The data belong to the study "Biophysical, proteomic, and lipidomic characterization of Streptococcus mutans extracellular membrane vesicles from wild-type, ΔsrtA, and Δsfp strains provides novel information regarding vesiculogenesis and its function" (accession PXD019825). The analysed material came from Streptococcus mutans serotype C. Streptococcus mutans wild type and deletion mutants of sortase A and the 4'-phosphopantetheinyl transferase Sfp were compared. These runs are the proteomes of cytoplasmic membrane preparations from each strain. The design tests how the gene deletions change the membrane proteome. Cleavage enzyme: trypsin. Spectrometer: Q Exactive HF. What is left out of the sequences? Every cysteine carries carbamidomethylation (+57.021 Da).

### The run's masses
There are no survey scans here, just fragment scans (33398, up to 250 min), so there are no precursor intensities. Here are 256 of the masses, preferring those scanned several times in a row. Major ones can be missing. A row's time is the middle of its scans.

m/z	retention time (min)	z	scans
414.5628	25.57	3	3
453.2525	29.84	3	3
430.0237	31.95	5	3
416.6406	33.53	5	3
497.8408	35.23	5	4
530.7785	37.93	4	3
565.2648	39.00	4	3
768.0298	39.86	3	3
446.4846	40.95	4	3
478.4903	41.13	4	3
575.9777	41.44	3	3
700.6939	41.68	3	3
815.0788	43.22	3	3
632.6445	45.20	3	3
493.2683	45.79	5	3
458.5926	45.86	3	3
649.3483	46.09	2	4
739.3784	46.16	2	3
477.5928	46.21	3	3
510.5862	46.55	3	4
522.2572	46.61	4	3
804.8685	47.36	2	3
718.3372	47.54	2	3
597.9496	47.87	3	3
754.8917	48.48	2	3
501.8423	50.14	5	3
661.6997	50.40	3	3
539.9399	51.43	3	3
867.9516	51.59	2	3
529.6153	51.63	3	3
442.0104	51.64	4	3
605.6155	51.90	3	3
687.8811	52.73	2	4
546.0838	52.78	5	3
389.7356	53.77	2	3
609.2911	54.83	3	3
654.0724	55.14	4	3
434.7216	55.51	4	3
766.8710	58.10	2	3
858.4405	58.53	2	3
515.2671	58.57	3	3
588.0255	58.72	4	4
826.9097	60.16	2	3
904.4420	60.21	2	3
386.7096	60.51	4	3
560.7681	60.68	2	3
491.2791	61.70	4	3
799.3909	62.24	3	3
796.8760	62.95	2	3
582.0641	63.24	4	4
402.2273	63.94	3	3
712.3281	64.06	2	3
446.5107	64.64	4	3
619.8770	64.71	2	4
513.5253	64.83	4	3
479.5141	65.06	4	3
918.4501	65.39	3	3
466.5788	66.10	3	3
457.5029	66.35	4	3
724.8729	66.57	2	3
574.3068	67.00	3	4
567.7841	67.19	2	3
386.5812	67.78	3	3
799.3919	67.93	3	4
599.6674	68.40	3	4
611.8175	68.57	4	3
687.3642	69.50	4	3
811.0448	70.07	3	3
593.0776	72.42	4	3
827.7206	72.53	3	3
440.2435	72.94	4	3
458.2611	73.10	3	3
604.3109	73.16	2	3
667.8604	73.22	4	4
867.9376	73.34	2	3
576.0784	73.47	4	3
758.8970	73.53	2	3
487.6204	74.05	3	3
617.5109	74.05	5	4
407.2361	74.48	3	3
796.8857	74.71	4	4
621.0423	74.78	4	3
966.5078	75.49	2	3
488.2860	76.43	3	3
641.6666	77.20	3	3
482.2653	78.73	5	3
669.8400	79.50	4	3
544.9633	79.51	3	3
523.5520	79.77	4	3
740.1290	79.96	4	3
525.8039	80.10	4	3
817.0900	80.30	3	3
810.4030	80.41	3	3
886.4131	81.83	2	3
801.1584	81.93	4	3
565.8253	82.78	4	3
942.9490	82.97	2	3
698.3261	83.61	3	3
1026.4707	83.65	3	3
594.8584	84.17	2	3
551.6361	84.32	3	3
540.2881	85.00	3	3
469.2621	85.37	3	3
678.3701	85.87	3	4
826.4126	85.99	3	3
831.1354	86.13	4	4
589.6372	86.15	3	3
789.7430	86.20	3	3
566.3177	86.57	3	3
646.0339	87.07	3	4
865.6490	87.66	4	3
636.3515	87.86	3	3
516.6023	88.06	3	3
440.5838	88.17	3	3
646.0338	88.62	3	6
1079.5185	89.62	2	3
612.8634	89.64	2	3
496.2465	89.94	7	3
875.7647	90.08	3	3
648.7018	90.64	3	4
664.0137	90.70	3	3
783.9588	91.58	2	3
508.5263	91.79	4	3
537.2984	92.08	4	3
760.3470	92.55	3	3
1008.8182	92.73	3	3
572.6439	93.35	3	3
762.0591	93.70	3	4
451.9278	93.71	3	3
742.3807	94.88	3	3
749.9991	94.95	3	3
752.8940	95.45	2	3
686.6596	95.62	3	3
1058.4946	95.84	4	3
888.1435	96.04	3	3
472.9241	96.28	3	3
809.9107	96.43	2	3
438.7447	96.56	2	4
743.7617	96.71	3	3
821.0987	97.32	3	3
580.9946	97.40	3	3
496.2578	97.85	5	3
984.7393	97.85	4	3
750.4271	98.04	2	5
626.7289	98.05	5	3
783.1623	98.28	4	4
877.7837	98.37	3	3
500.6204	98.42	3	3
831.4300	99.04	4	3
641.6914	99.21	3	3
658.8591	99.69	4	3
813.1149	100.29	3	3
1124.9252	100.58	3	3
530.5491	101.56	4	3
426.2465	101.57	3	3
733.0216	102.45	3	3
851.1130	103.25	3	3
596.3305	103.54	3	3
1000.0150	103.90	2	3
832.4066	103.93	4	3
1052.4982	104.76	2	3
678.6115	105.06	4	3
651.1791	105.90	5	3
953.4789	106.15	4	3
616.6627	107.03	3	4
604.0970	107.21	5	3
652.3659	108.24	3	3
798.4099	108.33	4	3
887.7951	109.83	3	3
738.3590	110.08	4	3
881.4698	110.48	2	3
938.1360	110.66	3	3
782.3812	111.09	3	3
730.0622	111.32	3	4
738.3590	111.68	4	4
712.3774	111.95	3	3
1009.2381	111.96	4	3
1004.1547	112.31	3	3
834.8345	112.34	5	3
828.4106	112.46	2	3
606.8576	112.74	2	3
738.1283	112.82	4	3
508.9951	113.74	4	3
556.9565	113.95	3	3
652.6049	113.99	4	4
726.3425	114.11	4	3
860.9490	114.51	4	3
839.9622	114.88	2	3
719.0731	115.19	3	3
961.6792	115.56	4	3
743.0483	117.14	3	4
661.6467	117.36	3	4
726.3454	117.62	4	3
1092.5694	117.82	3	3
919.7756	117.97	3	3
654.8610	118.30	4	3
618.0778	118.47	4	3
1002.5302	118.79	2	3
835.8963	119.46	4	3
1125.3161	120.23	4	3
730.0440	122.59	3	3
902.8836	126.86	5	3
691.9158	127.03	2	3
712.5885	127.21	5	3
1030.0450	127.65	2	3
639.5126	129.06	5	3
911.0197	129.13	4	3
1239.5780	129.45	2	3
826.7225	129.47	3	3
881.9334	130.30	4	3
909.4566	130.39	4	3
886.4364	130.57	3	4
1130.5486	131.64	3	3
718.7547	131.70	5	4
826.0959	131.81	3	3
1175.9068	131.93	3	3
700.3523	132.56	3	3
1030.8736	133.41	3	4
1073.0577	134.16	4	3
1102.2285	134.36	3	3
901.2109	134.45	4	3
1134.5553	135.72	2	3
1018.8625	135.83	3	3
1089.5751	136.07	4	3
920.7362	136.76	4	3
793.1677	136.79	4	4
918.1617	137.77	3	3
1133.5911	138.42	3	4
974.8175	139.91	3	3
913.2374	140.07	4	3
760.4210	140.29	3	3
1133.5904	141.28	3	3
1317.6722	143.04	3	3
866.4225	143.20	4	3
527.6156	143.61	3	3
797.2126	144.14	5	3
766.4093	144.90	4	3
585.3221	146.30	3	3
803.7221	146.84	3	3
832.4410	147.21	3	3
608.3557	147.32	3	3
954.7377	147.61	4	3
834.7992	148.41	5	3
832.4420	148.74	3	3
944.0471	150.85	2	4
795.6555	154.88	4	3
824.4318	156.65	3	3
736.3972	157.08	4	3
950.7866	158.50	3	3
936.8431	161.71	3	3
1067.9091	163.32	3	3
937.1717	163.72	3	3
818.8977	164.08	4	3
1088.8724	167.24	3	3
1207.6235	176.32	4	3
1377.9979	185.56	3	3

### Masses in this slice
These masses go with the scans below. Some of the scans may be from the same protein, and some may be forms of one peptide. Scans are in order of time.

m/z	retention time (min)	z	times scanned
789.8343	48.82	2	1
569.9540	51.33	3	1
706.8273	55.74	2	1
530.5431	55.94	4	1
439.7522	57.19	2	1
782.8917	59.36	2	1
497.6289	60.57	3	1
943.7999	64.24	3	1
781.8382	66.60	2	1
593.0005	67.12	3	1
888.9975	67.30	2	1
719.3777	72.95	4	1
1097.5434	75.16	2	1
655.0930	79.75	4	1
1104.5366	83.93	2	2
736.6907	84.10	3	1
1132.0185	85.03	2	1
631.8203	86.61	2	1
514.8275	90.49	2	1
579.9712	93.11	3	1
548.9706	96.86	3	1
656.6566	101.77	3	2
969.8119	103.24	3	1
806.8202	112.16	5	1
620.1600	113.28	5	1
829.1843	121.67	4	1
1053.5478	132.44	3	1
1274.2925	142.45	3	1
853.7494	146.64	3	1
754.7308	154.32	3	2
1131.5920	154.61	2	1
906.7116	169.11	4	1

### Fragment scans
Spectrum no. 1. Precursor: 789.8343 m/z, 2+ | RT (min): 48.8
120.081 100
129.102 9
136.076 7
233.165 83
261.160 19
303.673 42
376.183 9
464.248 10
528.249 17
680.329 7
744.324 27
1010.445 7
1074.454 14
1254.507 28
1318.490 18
Candidates:
- FLDEDSQSESM[+15.9949]FK	90%
Assigned peaks:
imm(F)	120.081
y1-H2O	129.102
a2	233.165
b2	261.160
b3	376.183
y4-CH4SO	464.248
y4	528.249
y6-CH4SO	680.329
y6	744.324
y9-CH4SO	1010.445
y9	1074.454
y11-CH4SO	1254.507
y11	1318.490

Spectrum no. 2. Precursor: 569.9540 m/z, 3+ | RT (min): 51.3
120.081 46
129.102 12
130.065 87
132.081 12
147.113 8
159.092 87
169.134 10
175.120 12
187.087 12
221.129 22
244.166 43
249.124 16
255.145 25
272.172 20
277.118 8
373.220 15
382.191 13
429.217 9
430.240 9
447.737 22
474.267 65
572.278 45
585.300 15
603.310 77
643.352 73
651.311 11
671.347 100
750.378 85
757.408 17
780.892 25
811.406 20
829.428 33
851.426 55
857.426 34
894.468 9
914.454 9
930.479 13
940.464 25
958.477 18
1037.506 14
Candidates:
- RQETGVWTFETTPR	99%
Assigned peaks:
imm(F)	120.081
imm(W)	159.092
y1	175.120
TF-CO internal	221.129
TF internal	249.124
y2-NH3	255.145
y2	272.172
FE internal	277.118
y3	373.220
b7^2	429.217
y4	474.267
b5	572.278
y5-H2O	585.300
y5	603.310
a6	643.352
b6	671.347
y6	750.378
a7	829.428
y7	851.426
b7	857.426
a8	930.479
b8-H2O	940.464
b8	958.477
y8	1037.506

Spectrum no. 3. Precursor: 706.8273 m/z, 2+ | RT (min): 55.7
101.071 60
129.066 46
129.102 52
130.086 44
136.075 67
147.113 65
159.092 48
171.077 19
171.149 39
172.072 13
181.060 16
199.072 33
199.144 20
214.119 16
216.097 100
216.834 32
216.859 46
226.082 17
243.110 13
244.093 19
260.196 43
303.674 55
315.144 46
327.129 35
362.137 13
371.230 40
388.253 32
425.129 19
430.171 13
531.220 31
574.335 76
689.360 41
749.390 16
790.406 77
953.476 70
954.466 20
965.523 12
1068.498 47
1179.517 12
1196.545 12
Candidates:
- TNQDYTDWQIK as its M+1 isotope	99%
Assigned peaks:
imm(Q)	101.071
y1-H2O	129.102
y1-NH3	130.086
imm(Y)	136.075
y1	147.113
imm(W)	159.092
b2-NH3	199.072
b2	216.097
NQ internal	243.110
QD internal	244.093
y2	260.196
WQ internal	315.144
b3-NH3	327.129
y3-NH3	371.230
y3	388.253
DWQ internal	430.171
TDWQ internal	531.220
y4	574.335
y5	689.360
y6	790.406
y7	953.476
y8	1068.498
y9-NH3	1179.517
y9	1196.545

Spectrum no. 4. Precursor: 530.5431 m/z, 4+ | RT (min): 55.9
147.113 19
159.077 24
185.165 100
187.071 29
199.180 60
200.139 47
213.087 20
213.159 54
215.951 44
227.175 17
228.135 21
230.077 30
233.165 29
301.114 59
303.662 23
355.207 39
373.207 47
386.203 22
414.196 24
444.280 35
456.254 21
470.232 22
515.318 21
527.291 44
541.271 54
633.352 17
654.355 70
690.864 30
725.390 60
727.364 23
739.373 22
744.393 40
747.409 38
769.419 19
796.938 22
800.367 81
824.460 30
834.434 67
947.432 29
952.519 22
Candidates:
- ADNILVLDQGKQVALADHAK	99%
Assigned peaks:
y1	147.113
a2	159.077
LV-CO internal	185.165
b2	187.071
IL-CO internal	199.180
y2-H2O	200.139
LV internal	213.159
IL internal	227.175
NI internal	228.135
DN internal	230.077
b3	301.114
y3	355.207
a4	386.203
b4	414.196
y4	470.232
y5	541.271
y12^2	633.352
y6	654.355
y13^2	690.864
y7	725.390
y14^2	747.409
y15^2	796.938
y8	824.460
y9	952.519

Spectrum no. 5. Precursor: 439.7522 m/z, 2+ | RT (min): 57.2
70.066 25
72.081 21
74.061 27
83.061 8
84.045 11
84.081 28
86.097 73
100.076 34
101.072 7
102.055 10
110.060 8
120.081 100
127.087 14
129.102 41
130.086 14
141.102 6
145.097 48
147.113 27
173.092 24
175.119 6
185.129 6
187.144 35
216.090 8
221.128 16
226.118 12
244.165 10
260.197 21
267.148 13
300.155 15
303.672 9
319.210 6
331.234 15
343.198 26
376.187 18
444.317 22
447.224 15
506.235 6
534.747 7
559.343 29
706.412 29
Candidates:
- ATFDLALK	99%
Assigned peaks:
imm(T)	74.061
imm(K-NH3)	84.081
imm(L/I)	86.097
imm(F)	120.081
y1-H2O	129.102
y1-NH3	130.086
a2	145.097
y1	147.113
b2	173.092
LA internal	185.129
y2	260.197
DLA internal	300.155
y3	331.234
FDL internal	376.187
y4	444.317
FDLA internal	447.224
y5	559.343
y6	706.412

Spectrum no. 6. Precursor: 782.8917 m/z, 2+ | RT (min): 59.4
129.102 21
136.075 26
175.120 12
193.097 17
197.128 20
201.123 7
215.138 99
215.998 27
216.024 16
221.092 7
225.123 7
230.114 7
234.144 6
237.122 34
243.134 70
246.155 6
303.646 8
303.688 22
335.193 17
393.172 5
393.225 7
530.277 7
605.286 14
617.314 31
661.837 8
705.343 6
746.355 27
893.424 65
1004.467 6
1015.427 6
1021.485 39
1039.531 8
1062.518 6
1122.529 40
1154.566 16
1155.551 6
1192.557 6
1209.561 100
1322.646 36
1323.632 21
Candidates:
- EIISTQFESHFAR	99%
Assigned peaks:
y1	175.120
IS internal	201.123
a2	215.138
b2-H2O	225.123
TQ internal	230.114
b2	243.134
y2	246.155
y3	393.225
y4	530.277
y10^2	605.286
y5	617.314
y6	746.355
y7	893.424
y8-NH3	1004.467
y8	1021.485
y9	1122.529
y10	1209.561
y11	1322.646

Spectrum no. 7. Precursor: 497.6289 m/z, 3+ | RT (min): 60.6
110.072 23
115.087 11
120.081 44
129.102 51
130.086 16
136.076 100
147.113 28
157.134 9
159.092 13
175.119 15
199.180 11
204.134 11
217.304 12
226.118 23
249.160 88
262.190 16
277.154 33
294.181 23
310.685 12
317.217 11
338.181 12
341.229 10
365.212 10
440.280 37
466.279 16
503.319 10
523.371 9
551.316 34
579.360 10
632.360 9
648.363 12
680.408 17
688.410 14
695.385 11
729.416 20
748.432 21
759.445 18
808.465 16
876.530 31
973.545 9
Candidates:
- LYLPQKGNVAIFK	99%
Assigned peaks:
imm(F)	120.081
y1-H2O	129.102
y1-NH3	130.086
imm(Y)	136.076
y1	147.113
y3^2	204.134
PQ internal	226.118
a2	249.160
b2	277.154
y2	294.181
y10^2	551.316
y7	748.432
y8	876.530
Likely also present: ALRPLPEKFHGLTDVETIYRK (5+), giving b3 341.229, y3 466.279, y4 579.360, y5 680.408

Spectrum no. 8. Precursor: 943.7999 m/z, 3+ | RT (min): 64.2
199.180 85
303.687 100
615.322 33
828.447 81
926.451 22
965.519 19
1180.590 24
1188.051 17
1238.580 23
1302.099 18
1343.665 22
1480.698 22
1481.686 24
Candidates:
- LLQTCSLYQEIHYSQHPQEEVVK	90%
Assigned peaks:
a2	199.180
y7	828.447
y8	965.519
y10	1180.590
y21^2	1302.099
y11	1343.665
y12	1480.698

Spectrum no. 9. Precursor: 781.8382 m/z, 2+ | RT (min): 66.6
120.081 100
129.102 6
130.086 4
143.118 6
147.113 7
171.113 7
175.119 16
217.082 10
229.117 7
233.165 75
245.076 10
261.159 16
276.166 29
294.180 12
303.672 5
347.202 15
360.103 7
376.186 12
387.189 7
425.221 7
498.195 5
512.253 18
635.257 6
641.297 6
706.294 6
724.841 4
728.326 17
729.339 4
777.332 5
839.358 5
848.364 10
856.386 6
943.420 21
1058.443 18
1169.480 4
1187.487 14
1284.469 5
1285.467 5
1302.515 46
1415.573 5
Compared with scan 1, the neutral mass is about 15.99 Da lighter. The peaks in common include scan 1's b2 and b3. Shifted by that mass: scan 1's y4 to 512.253, y6 to 728.326, y9 to 1058.443, y11 to 1302.515.
Candidates:
- FLDEDSQSESMFK	99%
Assigned peaks:
imm(F)	120.081
y1-H2O	129.102
y1-NH3	130.086
y1	147.113
SE internal	217.082
LD internal	229.117
a2	233.165
DE internal	245.076
b2	261.159
y2	294.180
DED internal	360.103
b3	376.186
y3	425.221
y4	512.253
y5	641.297
y6	728.326
y7-NH3	839.358
y7	856.386
y8	943.420
y9	1058.443
y10-H2O	1169.480
y10	1187.487
y11	1302.515

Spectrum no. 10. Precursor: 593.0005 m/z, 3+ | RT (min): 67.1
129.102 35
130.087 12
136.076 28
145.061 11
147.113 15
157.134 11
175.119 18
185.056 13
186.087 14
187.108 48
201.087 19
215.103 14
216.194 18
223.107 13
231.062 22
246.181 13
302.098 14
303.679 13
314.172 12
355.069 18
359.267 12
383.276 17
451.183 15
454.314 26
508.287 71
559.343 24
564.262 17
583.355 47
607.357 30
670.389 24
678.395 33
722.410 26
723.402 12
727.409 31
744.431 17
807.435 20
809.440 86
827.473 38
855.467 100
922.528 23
Candidates:
- RLLAESGQISYAELVK	99%
Assigned peaks:
y1-H2O	129.102
y1-NH3	130.087
imm(Y)	136.076
SG internal	145.061
y1	147.113
GQ internal	186.087
AE internal	201.087
y2	246.181
LAE internal	314.172
y3	359.267
b3	383.276
SYAE internal	451.183
b4	454.314
y5	559.343
b5	583.355
b6	670.389
y6	722.410
b7	727.409
b15-NH3^2	807.435
y7	809.440
a8	827.473
b8	855.467
y8	922.528

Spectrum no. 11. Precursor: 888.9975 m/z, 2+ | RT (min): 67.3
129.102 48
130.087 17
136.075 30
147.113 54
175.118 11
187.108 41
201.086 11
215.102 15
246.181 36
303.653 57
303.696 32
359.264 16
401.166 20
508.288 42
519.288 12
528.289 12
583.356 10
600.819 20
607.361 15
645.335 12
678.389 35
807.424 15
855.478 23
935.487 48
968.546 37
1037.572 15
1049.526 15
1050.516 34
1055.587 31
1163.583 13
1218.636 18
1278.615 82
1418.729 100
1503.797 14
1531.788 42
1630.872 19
Same neutral mass as scan 10, at another charge and at about the same time. Shared peaks include scan 10's b5, b8, y1, y2 and y3.
Candidates:
- RLLAESGQISYAELVK	99%
Assigned peaks:
y1-H2O	129.102
y1-NH3	130.087
imm(Y)	136.075
y1	147.113
AE internal	201.086
y2	246.181
y3	359.264
b10-H2O^2	519.288
b10^2	528.289
b5	583.356
b11-H2O^2	600.819
b12^2	645.335
b15-NH3^2	807.424
b8	855.478
b9	968.546
b10-H2O	1037.572
b10	1055.587
b11	1218.636
b13	1418.729
b14	1531.788
b15	1630.872

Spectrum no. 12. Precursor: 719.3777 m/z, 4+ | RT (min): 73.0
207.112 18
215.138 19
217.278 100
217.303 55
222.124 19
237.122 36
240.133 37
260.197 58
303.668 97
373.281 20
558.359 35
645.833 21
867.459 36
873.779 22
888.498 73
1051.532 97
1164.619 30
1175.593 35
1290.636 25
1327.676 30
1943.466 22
Candidates:
- EKGPLRLNTDNTAHYISNYEGQLLK	90%
Assigned peaks:
b2-H2O	240.133
y2	260.197
y3	373.281
y5	558.359
y9	1051.532
y10	1164.619
y20^2	1175.593
y11	1327.676

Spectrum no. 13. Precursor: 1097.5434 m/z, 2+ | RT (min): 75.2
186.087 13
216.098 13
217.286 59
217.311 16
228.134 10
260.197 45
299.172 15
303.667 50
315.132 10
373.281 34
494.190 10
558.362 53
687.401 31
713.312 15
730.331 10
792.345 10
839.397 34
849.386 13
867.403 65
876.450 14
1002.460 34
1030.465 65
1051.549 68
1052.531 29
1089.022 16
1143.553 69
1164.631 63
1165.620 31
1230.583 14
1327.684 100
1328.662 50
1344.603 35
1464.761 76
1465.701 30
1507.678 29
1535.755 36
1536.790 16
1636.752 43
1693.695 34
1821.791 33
Relative to scan 12, this peptide measures about 680.41 Da lighter. Recurring here: scan 12's y2, y3, y5, y9, y10 and y11.
Candidates:
- LNTDNTAHYISNYEGQLLK	99%
Assigned peaks:
GQ internal	186.087
NT internal	216.098
b2	228.134
y2	260.197
GQL internal	299.172
EGQ internal	315.132
y3	373.281
SNYE internal	494.190
y5	558.362
y6	687.401
b7-NH3	713.312
b7	730.331
a8	839.397
b8-H2O	849.386
b8	867.403
a9	1002.460
b9	1030.465
y9	1051.549
p-NH3^2	1089.022
b10	1143.553
y10	1164.631
b11	1230.583
y11	1327.684
b12	1344.603
y12	1464.761
b13	1507.678
y13	1535.755
b14	1636.752
b16	1821.791

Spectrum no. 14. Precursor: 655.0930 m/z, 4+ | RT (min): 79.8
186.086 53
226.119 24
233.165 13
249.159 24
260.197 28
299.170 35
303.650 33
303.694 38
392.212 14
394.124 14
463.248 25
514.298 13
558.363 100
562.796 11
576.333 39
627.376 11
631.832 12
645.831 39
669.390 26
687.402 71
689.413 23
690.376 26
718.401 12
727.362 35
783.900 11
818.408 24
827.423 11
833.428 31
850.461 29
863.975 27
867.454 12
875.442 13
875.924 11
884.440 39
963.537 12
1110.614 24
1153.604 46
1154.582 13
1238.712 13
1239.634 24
Relative to scan 13, the neutral mass is about 423.27 Da heavier. The peaks in common include scan 13's y2, y5 and y6. Shifted by that mass: that scan's b7 to 1153.604 (b11 here).
Candidates:
- GPLRLNTDNTAHYISNYEGQLLK	90%
Assigned peaks:
GQ internal	186.086
y2	260.197
GQL internal	299.170
y5	558.363
b12^2	645.831
y6-H2O	669.390
y6	687.402
b13^2	727.362
b14^2	783.900
b15-H2O^2	818.408
b15^2	827.423
y7-NH3	833.428
y7	850.461
b8	867.454
b16-H2O^2	875.442
y15^2	875.924
b16^2	884.440
b11	1153.604

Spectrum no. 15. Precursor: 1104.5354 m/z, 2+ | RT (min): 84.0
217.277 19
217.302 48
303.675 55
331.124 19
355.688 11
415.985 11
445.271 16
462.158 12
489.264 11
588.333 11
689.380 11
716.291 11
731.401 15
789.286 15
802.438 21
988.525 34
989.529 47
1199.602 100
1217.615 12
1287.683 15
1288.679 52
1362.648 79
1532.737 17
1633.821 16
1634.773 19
Candidates:
- ITDNMTGIYPSYYTVENVK	90%
Assigned peaks:
TDN internal	331.124
y4	489.264
y5	588.333
y6	689.380
b7-NH3	716.291
y10	1199.602
y11	1362.648
y13	1532.737
y14	1633.821

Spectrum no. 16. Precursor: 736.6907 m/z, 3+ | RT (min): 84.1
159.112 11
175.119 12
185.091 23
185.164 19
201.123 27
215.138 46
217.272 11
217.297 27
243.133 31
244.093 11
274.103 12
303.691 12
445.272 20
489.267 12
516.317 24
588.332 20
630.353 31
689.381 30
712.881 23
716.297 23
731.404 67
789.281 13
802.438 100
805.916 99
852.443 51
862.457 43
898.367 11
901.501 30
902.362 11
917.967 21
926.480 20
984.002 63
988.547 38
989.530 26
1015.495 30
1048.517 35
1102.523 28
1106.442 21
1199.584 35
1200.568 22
The same neutral mass as scan 15, at another charge and at about the same time. Shared peaks include scan 15's y4, y5, y6 and y10.
Candidates:
- ITDNMTGIYPSYYTVENVK	90%
- SGETEDSTIADISVATNAGQIK as its M+1 isotope	5%
Assigned peaks for the leading candidate:
b2	215.138
y4	489.267
y5	588.332
y6	689.381
b7-NH3	716.297
y7	852.443
y8	1015.495
y9	1102.523
y10	1199.584

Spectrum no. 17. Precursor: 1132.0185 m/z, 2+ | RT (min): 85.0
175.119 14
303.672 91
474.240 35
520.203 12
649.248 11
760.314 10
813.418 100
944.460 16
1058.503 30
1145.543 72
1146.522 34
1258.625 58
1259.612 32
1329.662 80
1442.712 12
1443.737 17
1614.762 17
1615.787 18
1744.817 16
Candidates:
- FDQEEGDIALSNMPEINANR	99%
Assigned peaks:
y1	175.119
y4	474.240
b4	520.203
b5	649.248
y7	813.418
y8	944.460
y9	1058.503
y10	1145.543
y11	1258.625
y12	1329.662
y15	1614.762

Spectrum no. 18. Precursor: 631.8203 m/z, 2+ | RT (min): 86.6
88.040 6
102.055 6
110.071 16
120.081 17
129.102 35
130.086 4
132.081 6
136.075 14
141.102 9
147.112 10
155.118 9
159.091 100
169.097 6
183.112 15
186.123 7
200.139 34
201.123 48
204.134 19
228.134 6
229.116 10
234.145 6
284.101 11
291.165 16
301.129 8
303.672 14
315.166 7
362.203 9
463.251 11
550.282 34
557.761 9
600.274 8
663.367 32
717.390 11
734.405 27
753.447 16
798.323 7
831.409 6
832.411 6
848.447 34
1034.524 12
Candidates:
- DLWNALSTASGK	99%
Assigned peaks:
a1	88.040
y1-H2O	129.102
y1-NH3	130.086
y1	147.112
imm(W)	159.091
y2-H2O	186.123
a2	201.123
y2	204.134
b2	229.116
y3	291.165
WN internal	301.129
y4	362.203
y5	463.251
y6	550.282
b5	600.274
y7	663.367
y8	734.405
y9	848.447
y10	1034.524

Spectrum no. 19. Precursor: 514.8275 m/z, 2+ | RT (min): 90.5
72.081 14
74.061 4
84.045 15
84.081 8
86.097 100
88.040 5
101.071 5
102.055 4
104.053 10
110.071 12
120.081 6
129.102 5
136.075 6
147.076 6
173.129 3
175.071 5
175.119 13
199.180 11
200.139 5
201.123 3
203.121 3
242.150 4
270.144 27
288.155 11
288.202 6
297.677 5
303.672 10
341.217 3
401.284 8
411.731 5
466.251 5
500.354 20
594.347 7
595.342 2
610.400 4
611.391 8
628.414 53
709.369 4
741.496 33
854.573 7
Candidates:
- SSLIQVLLR	99%
Assigned peaks:
imm(V)	72.081
imm(Q-NH3)	84.045
imm(L/I)	86.097
imm(Q)	101.071
a2	147.076
SL-CO internal	173.129
b2	175.071
y1	175.119
SL internal	201.123
IQ internal	242.150
b3-H2O	270.144
b3	288.155
y2	288.202
IQV internal	341.217
y3	401.284
y4	500.354
y5-NH3	611.391
y5	628.414
y6	741.496
y7	854.573

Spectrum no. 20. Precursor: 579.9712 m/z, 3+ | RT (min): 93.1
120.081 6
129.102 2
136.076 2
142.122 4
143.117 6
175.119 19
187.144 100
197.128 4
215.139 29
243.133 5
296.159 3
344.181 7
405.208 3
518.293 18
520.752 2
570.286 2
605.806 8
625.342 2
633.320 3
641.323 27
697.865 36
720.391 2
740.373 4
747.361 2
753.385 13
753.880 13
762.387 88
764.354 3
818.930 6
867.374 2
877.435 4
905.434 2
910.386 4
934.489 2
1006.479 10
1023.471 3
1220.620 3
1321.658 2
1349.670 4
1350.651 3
Candidates:
- M[+15.9949]SSYLLAFALGNLHGK	60%
Assigned peaks:
imm(F)	120.081
y1-H2O	129.102
imm(Y)	136.076
y6	625.342
b7-H2O	764.354

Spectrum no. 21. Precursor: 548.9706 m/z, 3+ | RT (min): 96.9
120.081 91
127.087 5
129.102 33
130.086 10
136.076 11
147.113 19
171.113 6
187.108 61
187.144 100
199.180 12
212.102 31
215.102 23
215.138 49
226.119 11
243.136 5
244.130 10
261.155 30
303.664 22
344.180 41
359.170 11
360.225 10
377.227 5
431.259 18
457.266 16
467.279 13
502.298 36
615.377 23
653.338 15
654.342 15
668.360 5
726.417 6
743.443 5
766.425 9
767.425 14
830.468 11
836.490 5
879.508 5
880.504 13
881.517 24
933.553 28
Candidates:
- TIEIPNFSQLAAVNK	99%
Assigned peaks:
imm(F)	120.081
y1-H2O	129.102
y1-NH3	130.086
y1	147.113
AV internal	171.113
a2	187.144
PN internal	212.102
b2	215.138
y5-NH3^2	243.136
y2-NH3	244.130
y2	261.155
b3	344.180
PNF internal	359.170
y3	360.225
y4	431.259
b4	457.266
y5	502.298
y6	615.377
b6	668.360
y7-NH3	726.417
y7	743.443
y8	830.468

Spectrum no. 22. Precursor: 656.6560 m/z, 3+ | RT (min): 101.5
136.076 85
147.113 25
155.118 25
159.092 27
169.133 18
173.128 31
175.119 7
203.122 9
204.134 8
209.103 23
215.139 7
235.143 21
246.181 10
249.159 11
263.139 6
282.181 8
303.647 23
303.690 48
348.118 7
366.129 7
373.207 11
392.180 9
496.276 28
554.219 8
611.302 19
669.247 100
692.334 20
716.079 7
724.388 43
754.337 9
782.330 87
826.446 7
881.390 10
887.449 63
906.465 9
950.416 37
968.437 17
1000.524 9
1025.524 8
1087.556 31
Candidates:
- HAETDDLVSLYLDSYVK	99%
Assigned peaks:
imm(Y)	136.076
y1	147.113
b2	209.103
YV-CO internal	235.143
y2	246.181
YV internal	263.139
DSY-H2O internal	348.118
DSY internal	366.129
YLD internal	392.180
y4	496.276
b5	554.219
y5	611.302
b6	669.247
y6	724.388
a7	754.337
b7	782.330
b8	881.390
y7	887.449
b9-H2O	950.416
b9	968.437
y8	1000.524
y9	1087.556

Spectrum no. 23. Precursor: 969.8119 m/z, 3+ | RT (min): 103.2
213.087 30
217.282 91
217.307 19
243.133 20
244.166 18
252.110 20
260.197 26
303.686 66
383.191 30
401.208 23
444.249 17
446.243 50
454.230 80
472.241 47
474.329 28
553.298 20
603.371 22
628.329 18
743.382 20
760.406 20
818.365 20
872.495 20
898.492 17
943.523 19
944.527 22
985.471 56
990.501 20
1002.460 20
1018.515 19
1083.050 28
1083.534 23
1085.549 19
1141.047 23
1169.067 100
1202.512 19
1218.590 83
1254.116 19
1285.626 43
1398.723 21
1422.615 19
Candidates:
- EIISTQFESHFAREVFPSIDEPEAK as its M+1 isotope	40%
Assigned peaks:
b2	243.133
y7^2	401.208
y4	444.249
y9	985.471

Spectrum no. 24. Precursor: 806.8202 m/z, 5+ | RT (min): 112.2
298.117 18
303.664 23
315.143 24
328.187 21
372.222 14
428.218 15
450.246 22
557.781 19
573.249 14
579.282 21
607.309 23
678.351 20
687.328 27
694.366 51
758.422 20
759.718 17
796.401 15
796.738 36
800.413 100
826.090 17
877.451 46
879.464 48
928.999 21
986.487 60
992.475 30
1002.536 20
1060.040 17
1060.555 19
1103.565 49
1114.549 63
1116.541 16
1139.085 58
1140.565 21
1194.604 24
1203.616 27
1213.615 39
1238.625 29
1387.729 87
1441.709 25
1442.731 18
Candidates:
- KVSDEQLWQVLDIAQASDFVNQKPGKLDAQVEAFGR	99%
Assigned peaks:
WQ internal	315.143
VLD internal	328.187
y4	450.246
b9^2	557.781
y5	579.282
b10^2	607.309
y6	678.351
b6	687.328
y13^2	694.366
y14^2	758.422
y21^3	759.718
b7	800.413
y23^3	826.090
y8	877.451
y16^2	879.464
y17^2	928.999
b8	986.487
y9	992.475
y18^2	1002.536
y19^2	1060.040
y20^2	1103.565
b9	1114.549
y21^2	1139.085
y22-NH3^2	1194.604
b10	1213.615
y23^2	1238.625
y13	1387.729
b12	1441.709

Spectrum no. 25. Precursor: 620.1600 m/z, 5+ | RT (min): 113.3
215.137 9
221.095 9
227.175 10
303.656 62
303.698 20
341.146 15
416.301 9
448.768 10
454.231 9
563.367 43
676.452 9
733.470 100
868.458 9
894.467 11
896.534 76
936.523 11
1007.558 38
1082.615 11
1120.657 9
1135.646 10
Candidates:
- ILAQLPNRDVIKPQDLSLWYGLFLRK	90%
Assigned peaks:
b2	227.175
PQD internal	341.146
y3	416.301
y7^2	448.768
PQDL internal	454.231
y4	563.367
y5	676.452
y6	733.470
y7	896.534
y8	1082.615
b10	1120.657

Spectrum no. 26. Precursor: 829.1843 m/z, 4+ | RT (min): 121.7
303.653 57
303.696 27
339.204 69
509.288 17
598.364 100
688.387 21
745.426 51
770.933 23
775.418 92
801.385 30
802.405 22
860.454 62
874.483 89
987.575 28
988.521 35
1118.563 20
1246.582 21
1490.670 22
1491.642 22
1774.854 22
Candidates:
- RITQVFDQEEEDVLAPLQSQLVSDDVLVK	90%
Assigned peaks:
PLQ internal	339.204
b5	598.364
y6	688.387
b6	745.426
y14^2	770.933
y7	775.418
b7	860.454
y8	874.483
y9	987.575
b8	988.521
b10	1246.582
b12	1490.670

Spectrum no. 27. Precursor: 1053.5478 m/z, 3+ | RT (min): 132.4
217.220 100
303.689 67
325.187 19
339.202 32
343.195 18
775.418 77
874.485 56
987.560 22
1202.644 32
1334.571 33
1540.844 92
Candidates:
- ITQVFDQEEEDVLAPLQSQLVSDDVLVK as its M+1 isotope	90%
Assigned peaks:
b3-H2O	325.187
PLQ internal	339.202
b3	343.195
y7	775.418
y8	874.485
y9	987.560
y11	1202.644
b11	1334.571
y14	1540.844

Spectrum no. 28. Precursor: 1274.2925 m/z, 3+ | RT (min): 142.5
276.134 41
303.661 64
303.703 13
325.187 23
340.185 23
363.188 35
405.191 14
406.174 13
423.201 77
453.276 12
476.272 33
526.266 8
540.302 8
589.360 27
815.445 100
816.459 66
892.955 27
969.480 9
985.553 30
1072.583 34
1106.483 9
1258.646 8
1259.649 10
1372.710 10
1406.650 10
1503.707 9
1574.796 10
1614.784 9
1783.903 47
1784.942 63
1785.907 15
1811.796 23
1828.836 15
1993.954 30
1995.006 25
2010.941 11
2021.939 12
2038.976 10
Candidates:
- QFFIGEYEDQDRLWPIPLNSNWSGLPEILSEK	90%
Assigned peaks:
b2	276.134
PLN internal	325.187
LPE internal	340.185
y3	363.188
b3-H2O	405.191
b3-NH3	406.174
b3	423.201
y4	476.272
PEILS internal	540.302
y5	589.360
y7	815.445
y9	985.553
y10	1072.583
y11	1258.646
y11 M+1	1259.649
y12	1372.710
b25^2	1503.707
y27^2	1614.784
y16	1783.903

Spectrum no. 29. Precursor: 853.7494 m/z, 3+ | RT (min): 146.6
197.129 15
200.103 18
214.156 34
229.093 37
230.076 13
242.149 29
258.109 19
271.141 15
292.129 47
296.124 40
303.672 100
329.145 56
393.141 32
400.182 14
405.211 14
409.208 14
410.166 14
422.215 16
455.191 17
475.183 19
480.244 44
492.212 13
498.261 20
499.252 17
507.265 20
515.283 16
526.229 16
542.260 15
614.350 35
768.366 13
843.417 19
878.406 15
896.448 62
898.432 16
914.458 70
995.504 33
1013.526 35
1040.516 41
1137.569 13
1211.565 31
Candidates:
- QITTAVGDGAVAAQEAYQYIVNNY	90%
Assigned peaks:
AQ internal	200.103
a2	214.156
NN internal	229.093
GDG internal	230.076
b2	242.149
QE internal	258.109
AAQ internal	271.141
YQ internal	292.129
y2	296.124
AQE internal	329.145
y3-NH3	393.141
AAQE internal	400.182
QYI internal	405.211
y3	410.166
YQY internal	455.191
y4-NH3	492.212
b5-NH3	498.261
b5	515.283
AYQY internal	526.229
b6	614.350
b9	843.417
b10-H2O	896.448
b10	914.458
b11-H2O	995.504
b11	1013.526

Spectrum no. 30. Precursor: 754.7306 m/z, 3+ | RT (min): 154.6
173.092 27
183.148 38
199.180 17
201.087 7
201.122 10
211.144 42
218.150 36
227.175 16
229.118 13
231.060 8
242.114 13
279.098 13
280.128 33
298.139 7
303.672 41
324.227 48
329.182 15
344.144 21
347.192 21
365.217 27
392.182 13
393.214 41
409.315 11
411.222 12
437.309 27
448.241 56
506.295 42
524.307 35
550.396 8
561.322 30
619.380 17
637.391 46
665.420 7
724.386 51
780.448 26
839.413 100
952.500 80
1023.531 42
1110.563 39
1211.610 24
Candidates:
- EAPLLILDDATSALDYLTEAK	99%
Assigned peaks:
a2	173.092
PL-CO internal	183.148
LL-CO internal	199.180
b2	201.087
y2-NH3	201.122
PL internal	211.144
y2	218.150
LL internal	227.175
LD internal	229.118
DD internal	231.060
DY internal	279.098
b3-H2O	280.128
b3	298.139
PLL internal	324.227
y3-H2O	329.182
LDD internal	344.144
y3	347.192
LDY internal	392.182
b4-H2O	393.214
b4	411.222
PLLI internal	437.309
y4	448.241
b5-H2O	506.295
b5	524.307
PLLIL internal	550.396
y5	561.322
b6-H2O	619.380
b6	637.391
PLLILD internal	665.420
y6	724.386
y7	839.413
y8	952.500
y9	1023.531
y10	1110.563
y11	1211.610

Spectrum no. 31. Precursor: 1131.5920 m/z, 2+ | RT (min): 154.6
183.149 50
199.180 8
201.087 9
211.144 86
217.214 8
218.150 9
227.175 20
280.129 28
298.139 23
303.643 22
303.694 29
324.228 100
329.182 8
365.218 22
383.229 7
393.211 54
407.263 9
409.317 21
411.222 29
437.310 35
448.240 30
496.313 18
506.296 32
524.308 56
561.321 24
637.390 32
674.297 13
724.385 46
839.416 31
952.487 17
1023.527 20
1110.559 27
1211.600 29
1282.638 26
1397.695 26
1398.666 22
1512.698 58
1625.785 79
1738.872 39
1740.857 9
Same neutral mass as scan 30, in a different charge state and at about the same time. The peaks in common include scan 30's y4, y5, y6, y7, y8, y9, y10 and y11.
Candidates:
- EAPLLILDDATSALDYLTEAK	99%
Assigned peaks:
PL-CO internal	183.149
LL-CO internal	199.180
b2	201.087
PL internal	211.144
y2	218.150
LL internal	227.175
b3-H2O	280.129
b3	298.139
PLL internal	324.228
y3-H2O	329.182
a4	383.229
b4-H2O	393.211
b4	411.222
PLLI internal	437.310
y4	448.240
a5	496.313
b5-H2O	506.296
b5	524.308
y5	561.321
b6	637.390
y6	724.385
y7	839.416
y8	952.487
y9	1023.527
y10	1110.559
y11	1211.600
y12	1282.638
y13	1397.695
y14	1512.698
y15	1625.785
y16	1738.872

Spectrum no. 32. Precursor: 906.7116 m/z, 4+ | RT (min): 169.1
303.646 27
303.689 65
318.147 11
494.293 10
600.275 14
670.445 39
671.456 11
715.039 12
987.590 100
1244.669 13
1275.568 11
Candidates:
- DLWNALSTASGKDVASFMDAWLEQPGYPLVTLK	60%
Assigned peaks:
y9^2	494.293
b5	600.275
y6	670.445
y9	987.590
y11	1244.669

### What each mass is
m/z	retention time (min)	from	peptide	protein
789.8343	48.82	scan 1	FLDEDSQSESM[+15.9949]FK	pepN
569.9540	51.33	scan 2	RQETGVWTFETTPR	pepN
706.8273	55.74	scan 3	TNQDYTDWQIK as its M+1 isotope	ABC transporter ATP-binding protein (A0AAX1K4I5)
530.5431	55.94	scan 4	ADNILVLDQGKQVALADHAK	ABC transporter ATP-binding protein (A0AAX1K4I5)
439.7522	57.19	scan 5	ATFDLALK	pepN
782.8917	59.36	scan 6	EIISTQFESHFAR	pepN
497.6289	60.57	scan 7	LYLPQKGNVAIFK	a variant or close relative of ABC transporter ATP-binding protein (A0AAX1K4I5)
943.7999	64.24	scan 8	LLQTCSLYQEIHYSQHPQEEVVK	ABC transporter ATP-binding protein (A0AAX1K4I5)
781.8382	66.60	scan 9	FLDEDSQSESMFK	pepN
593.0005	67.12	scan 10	RLLAESGQISYAELVK	pepN
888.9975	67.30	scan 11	RLLAESGQISYAELVK	pepN
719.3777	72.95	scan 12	EKGPLRLNTDNTAHYISNYEGQLLK	pepN
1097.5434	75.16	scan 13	LNTDNTAHYISNYEGQLLK	pepN
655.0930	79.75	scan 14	GPLRLNTDNTAHYISNYEGQLLK	pepN
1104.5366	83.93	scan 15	ITDNMTGIYPSYYTVENVK	pepN
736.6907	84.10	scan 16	ITDNMTGIYPSYYTVENVK	pepN
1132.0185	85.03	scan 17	FDQEEGDIALSNMPEINANR	pepN
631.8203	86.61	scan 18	DLWNALSTASGK	pepN
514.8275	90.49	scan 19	SSLIQVLLR	ABC transporter ATP-binding protein (A0AAX1K4I5)
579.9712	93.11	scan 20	M[+15.9949]SSYLLAFALGNLHGK (uncertain)	pepN, if the peptide is right
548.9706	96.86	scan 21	TIEIPNFSQLAAVNK	pepN
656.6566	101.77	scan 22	HAETDDLVSLYLDSYVK	pepN
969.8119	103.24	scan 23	EIISTQFESHFAREVFPSIDEPEAK as its M+1 isotope (only a guess)	pepN, if the peptide is right
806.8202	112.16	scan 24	KVSDEQLWQVLDIAQASDFVNQKPGKLDAQVEAFGR	ABC transporter ATP-binding protein (A0AAX1K4I5)
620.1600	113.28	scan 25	ILAQLPNRDVIKPQDLSLWYGLFLRK	pepN
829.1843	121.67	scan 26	RITQVFDQEEEDVLAPLQSQLVSDDVLVK	ABC transporter ATP-binding protein (A0AAX1K4I5)
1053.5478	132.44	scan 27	ITQVFDQEEEDVLAPLQSQLVSDDVLVK as its M+1 isotope	ABC transporter ATP-binding protein (A0AAX1K4I5)
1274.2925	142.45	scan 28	QFFIGEYEDQDRLWPIPLNSNWSGLPEILSEK	pepN
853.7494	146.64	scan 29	QITTAVGDGAVAAQEAYQYIVNNY	trxB
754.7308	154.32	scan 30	EAPLLILDDATSALDYLTEAK	ABC transporter ATP-binding protein (A0AAX1K4I5)
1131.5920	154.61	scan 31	EAPLLILDDATSALDYLTEAK	ABC transporter ATP-binding protein (A0AAX1K4I5)
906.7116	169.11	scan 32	DLWNALSTASGKDVASFMDAWLEQPGYPLVTLK (uncertain)	pepN, if the peptide is right

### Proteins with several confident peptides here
- Scans 1, 2, 5, 6, 9, 10, 11, 12, 13, 14, 15, 16, 17, 18, 21, 22, 25 and 28: 15 peptides of Aminopeptidase (pepN, Q8DU26). These scans cover residues 94-112, 114-126, 139-180, 418-429, 462-533, 555-570, 597-609, 687-703 and 729-754 of its 849 residues. Scans 20, 23 and 32 may belong here too.
- Scans 3, 4, 7, 8, 19, 24, 26, 27, 30 and 31: 9 peptides of ABC transporter ATP-binding protein (IGS65_002850, A0AAX1K4I5) or of its close relatives.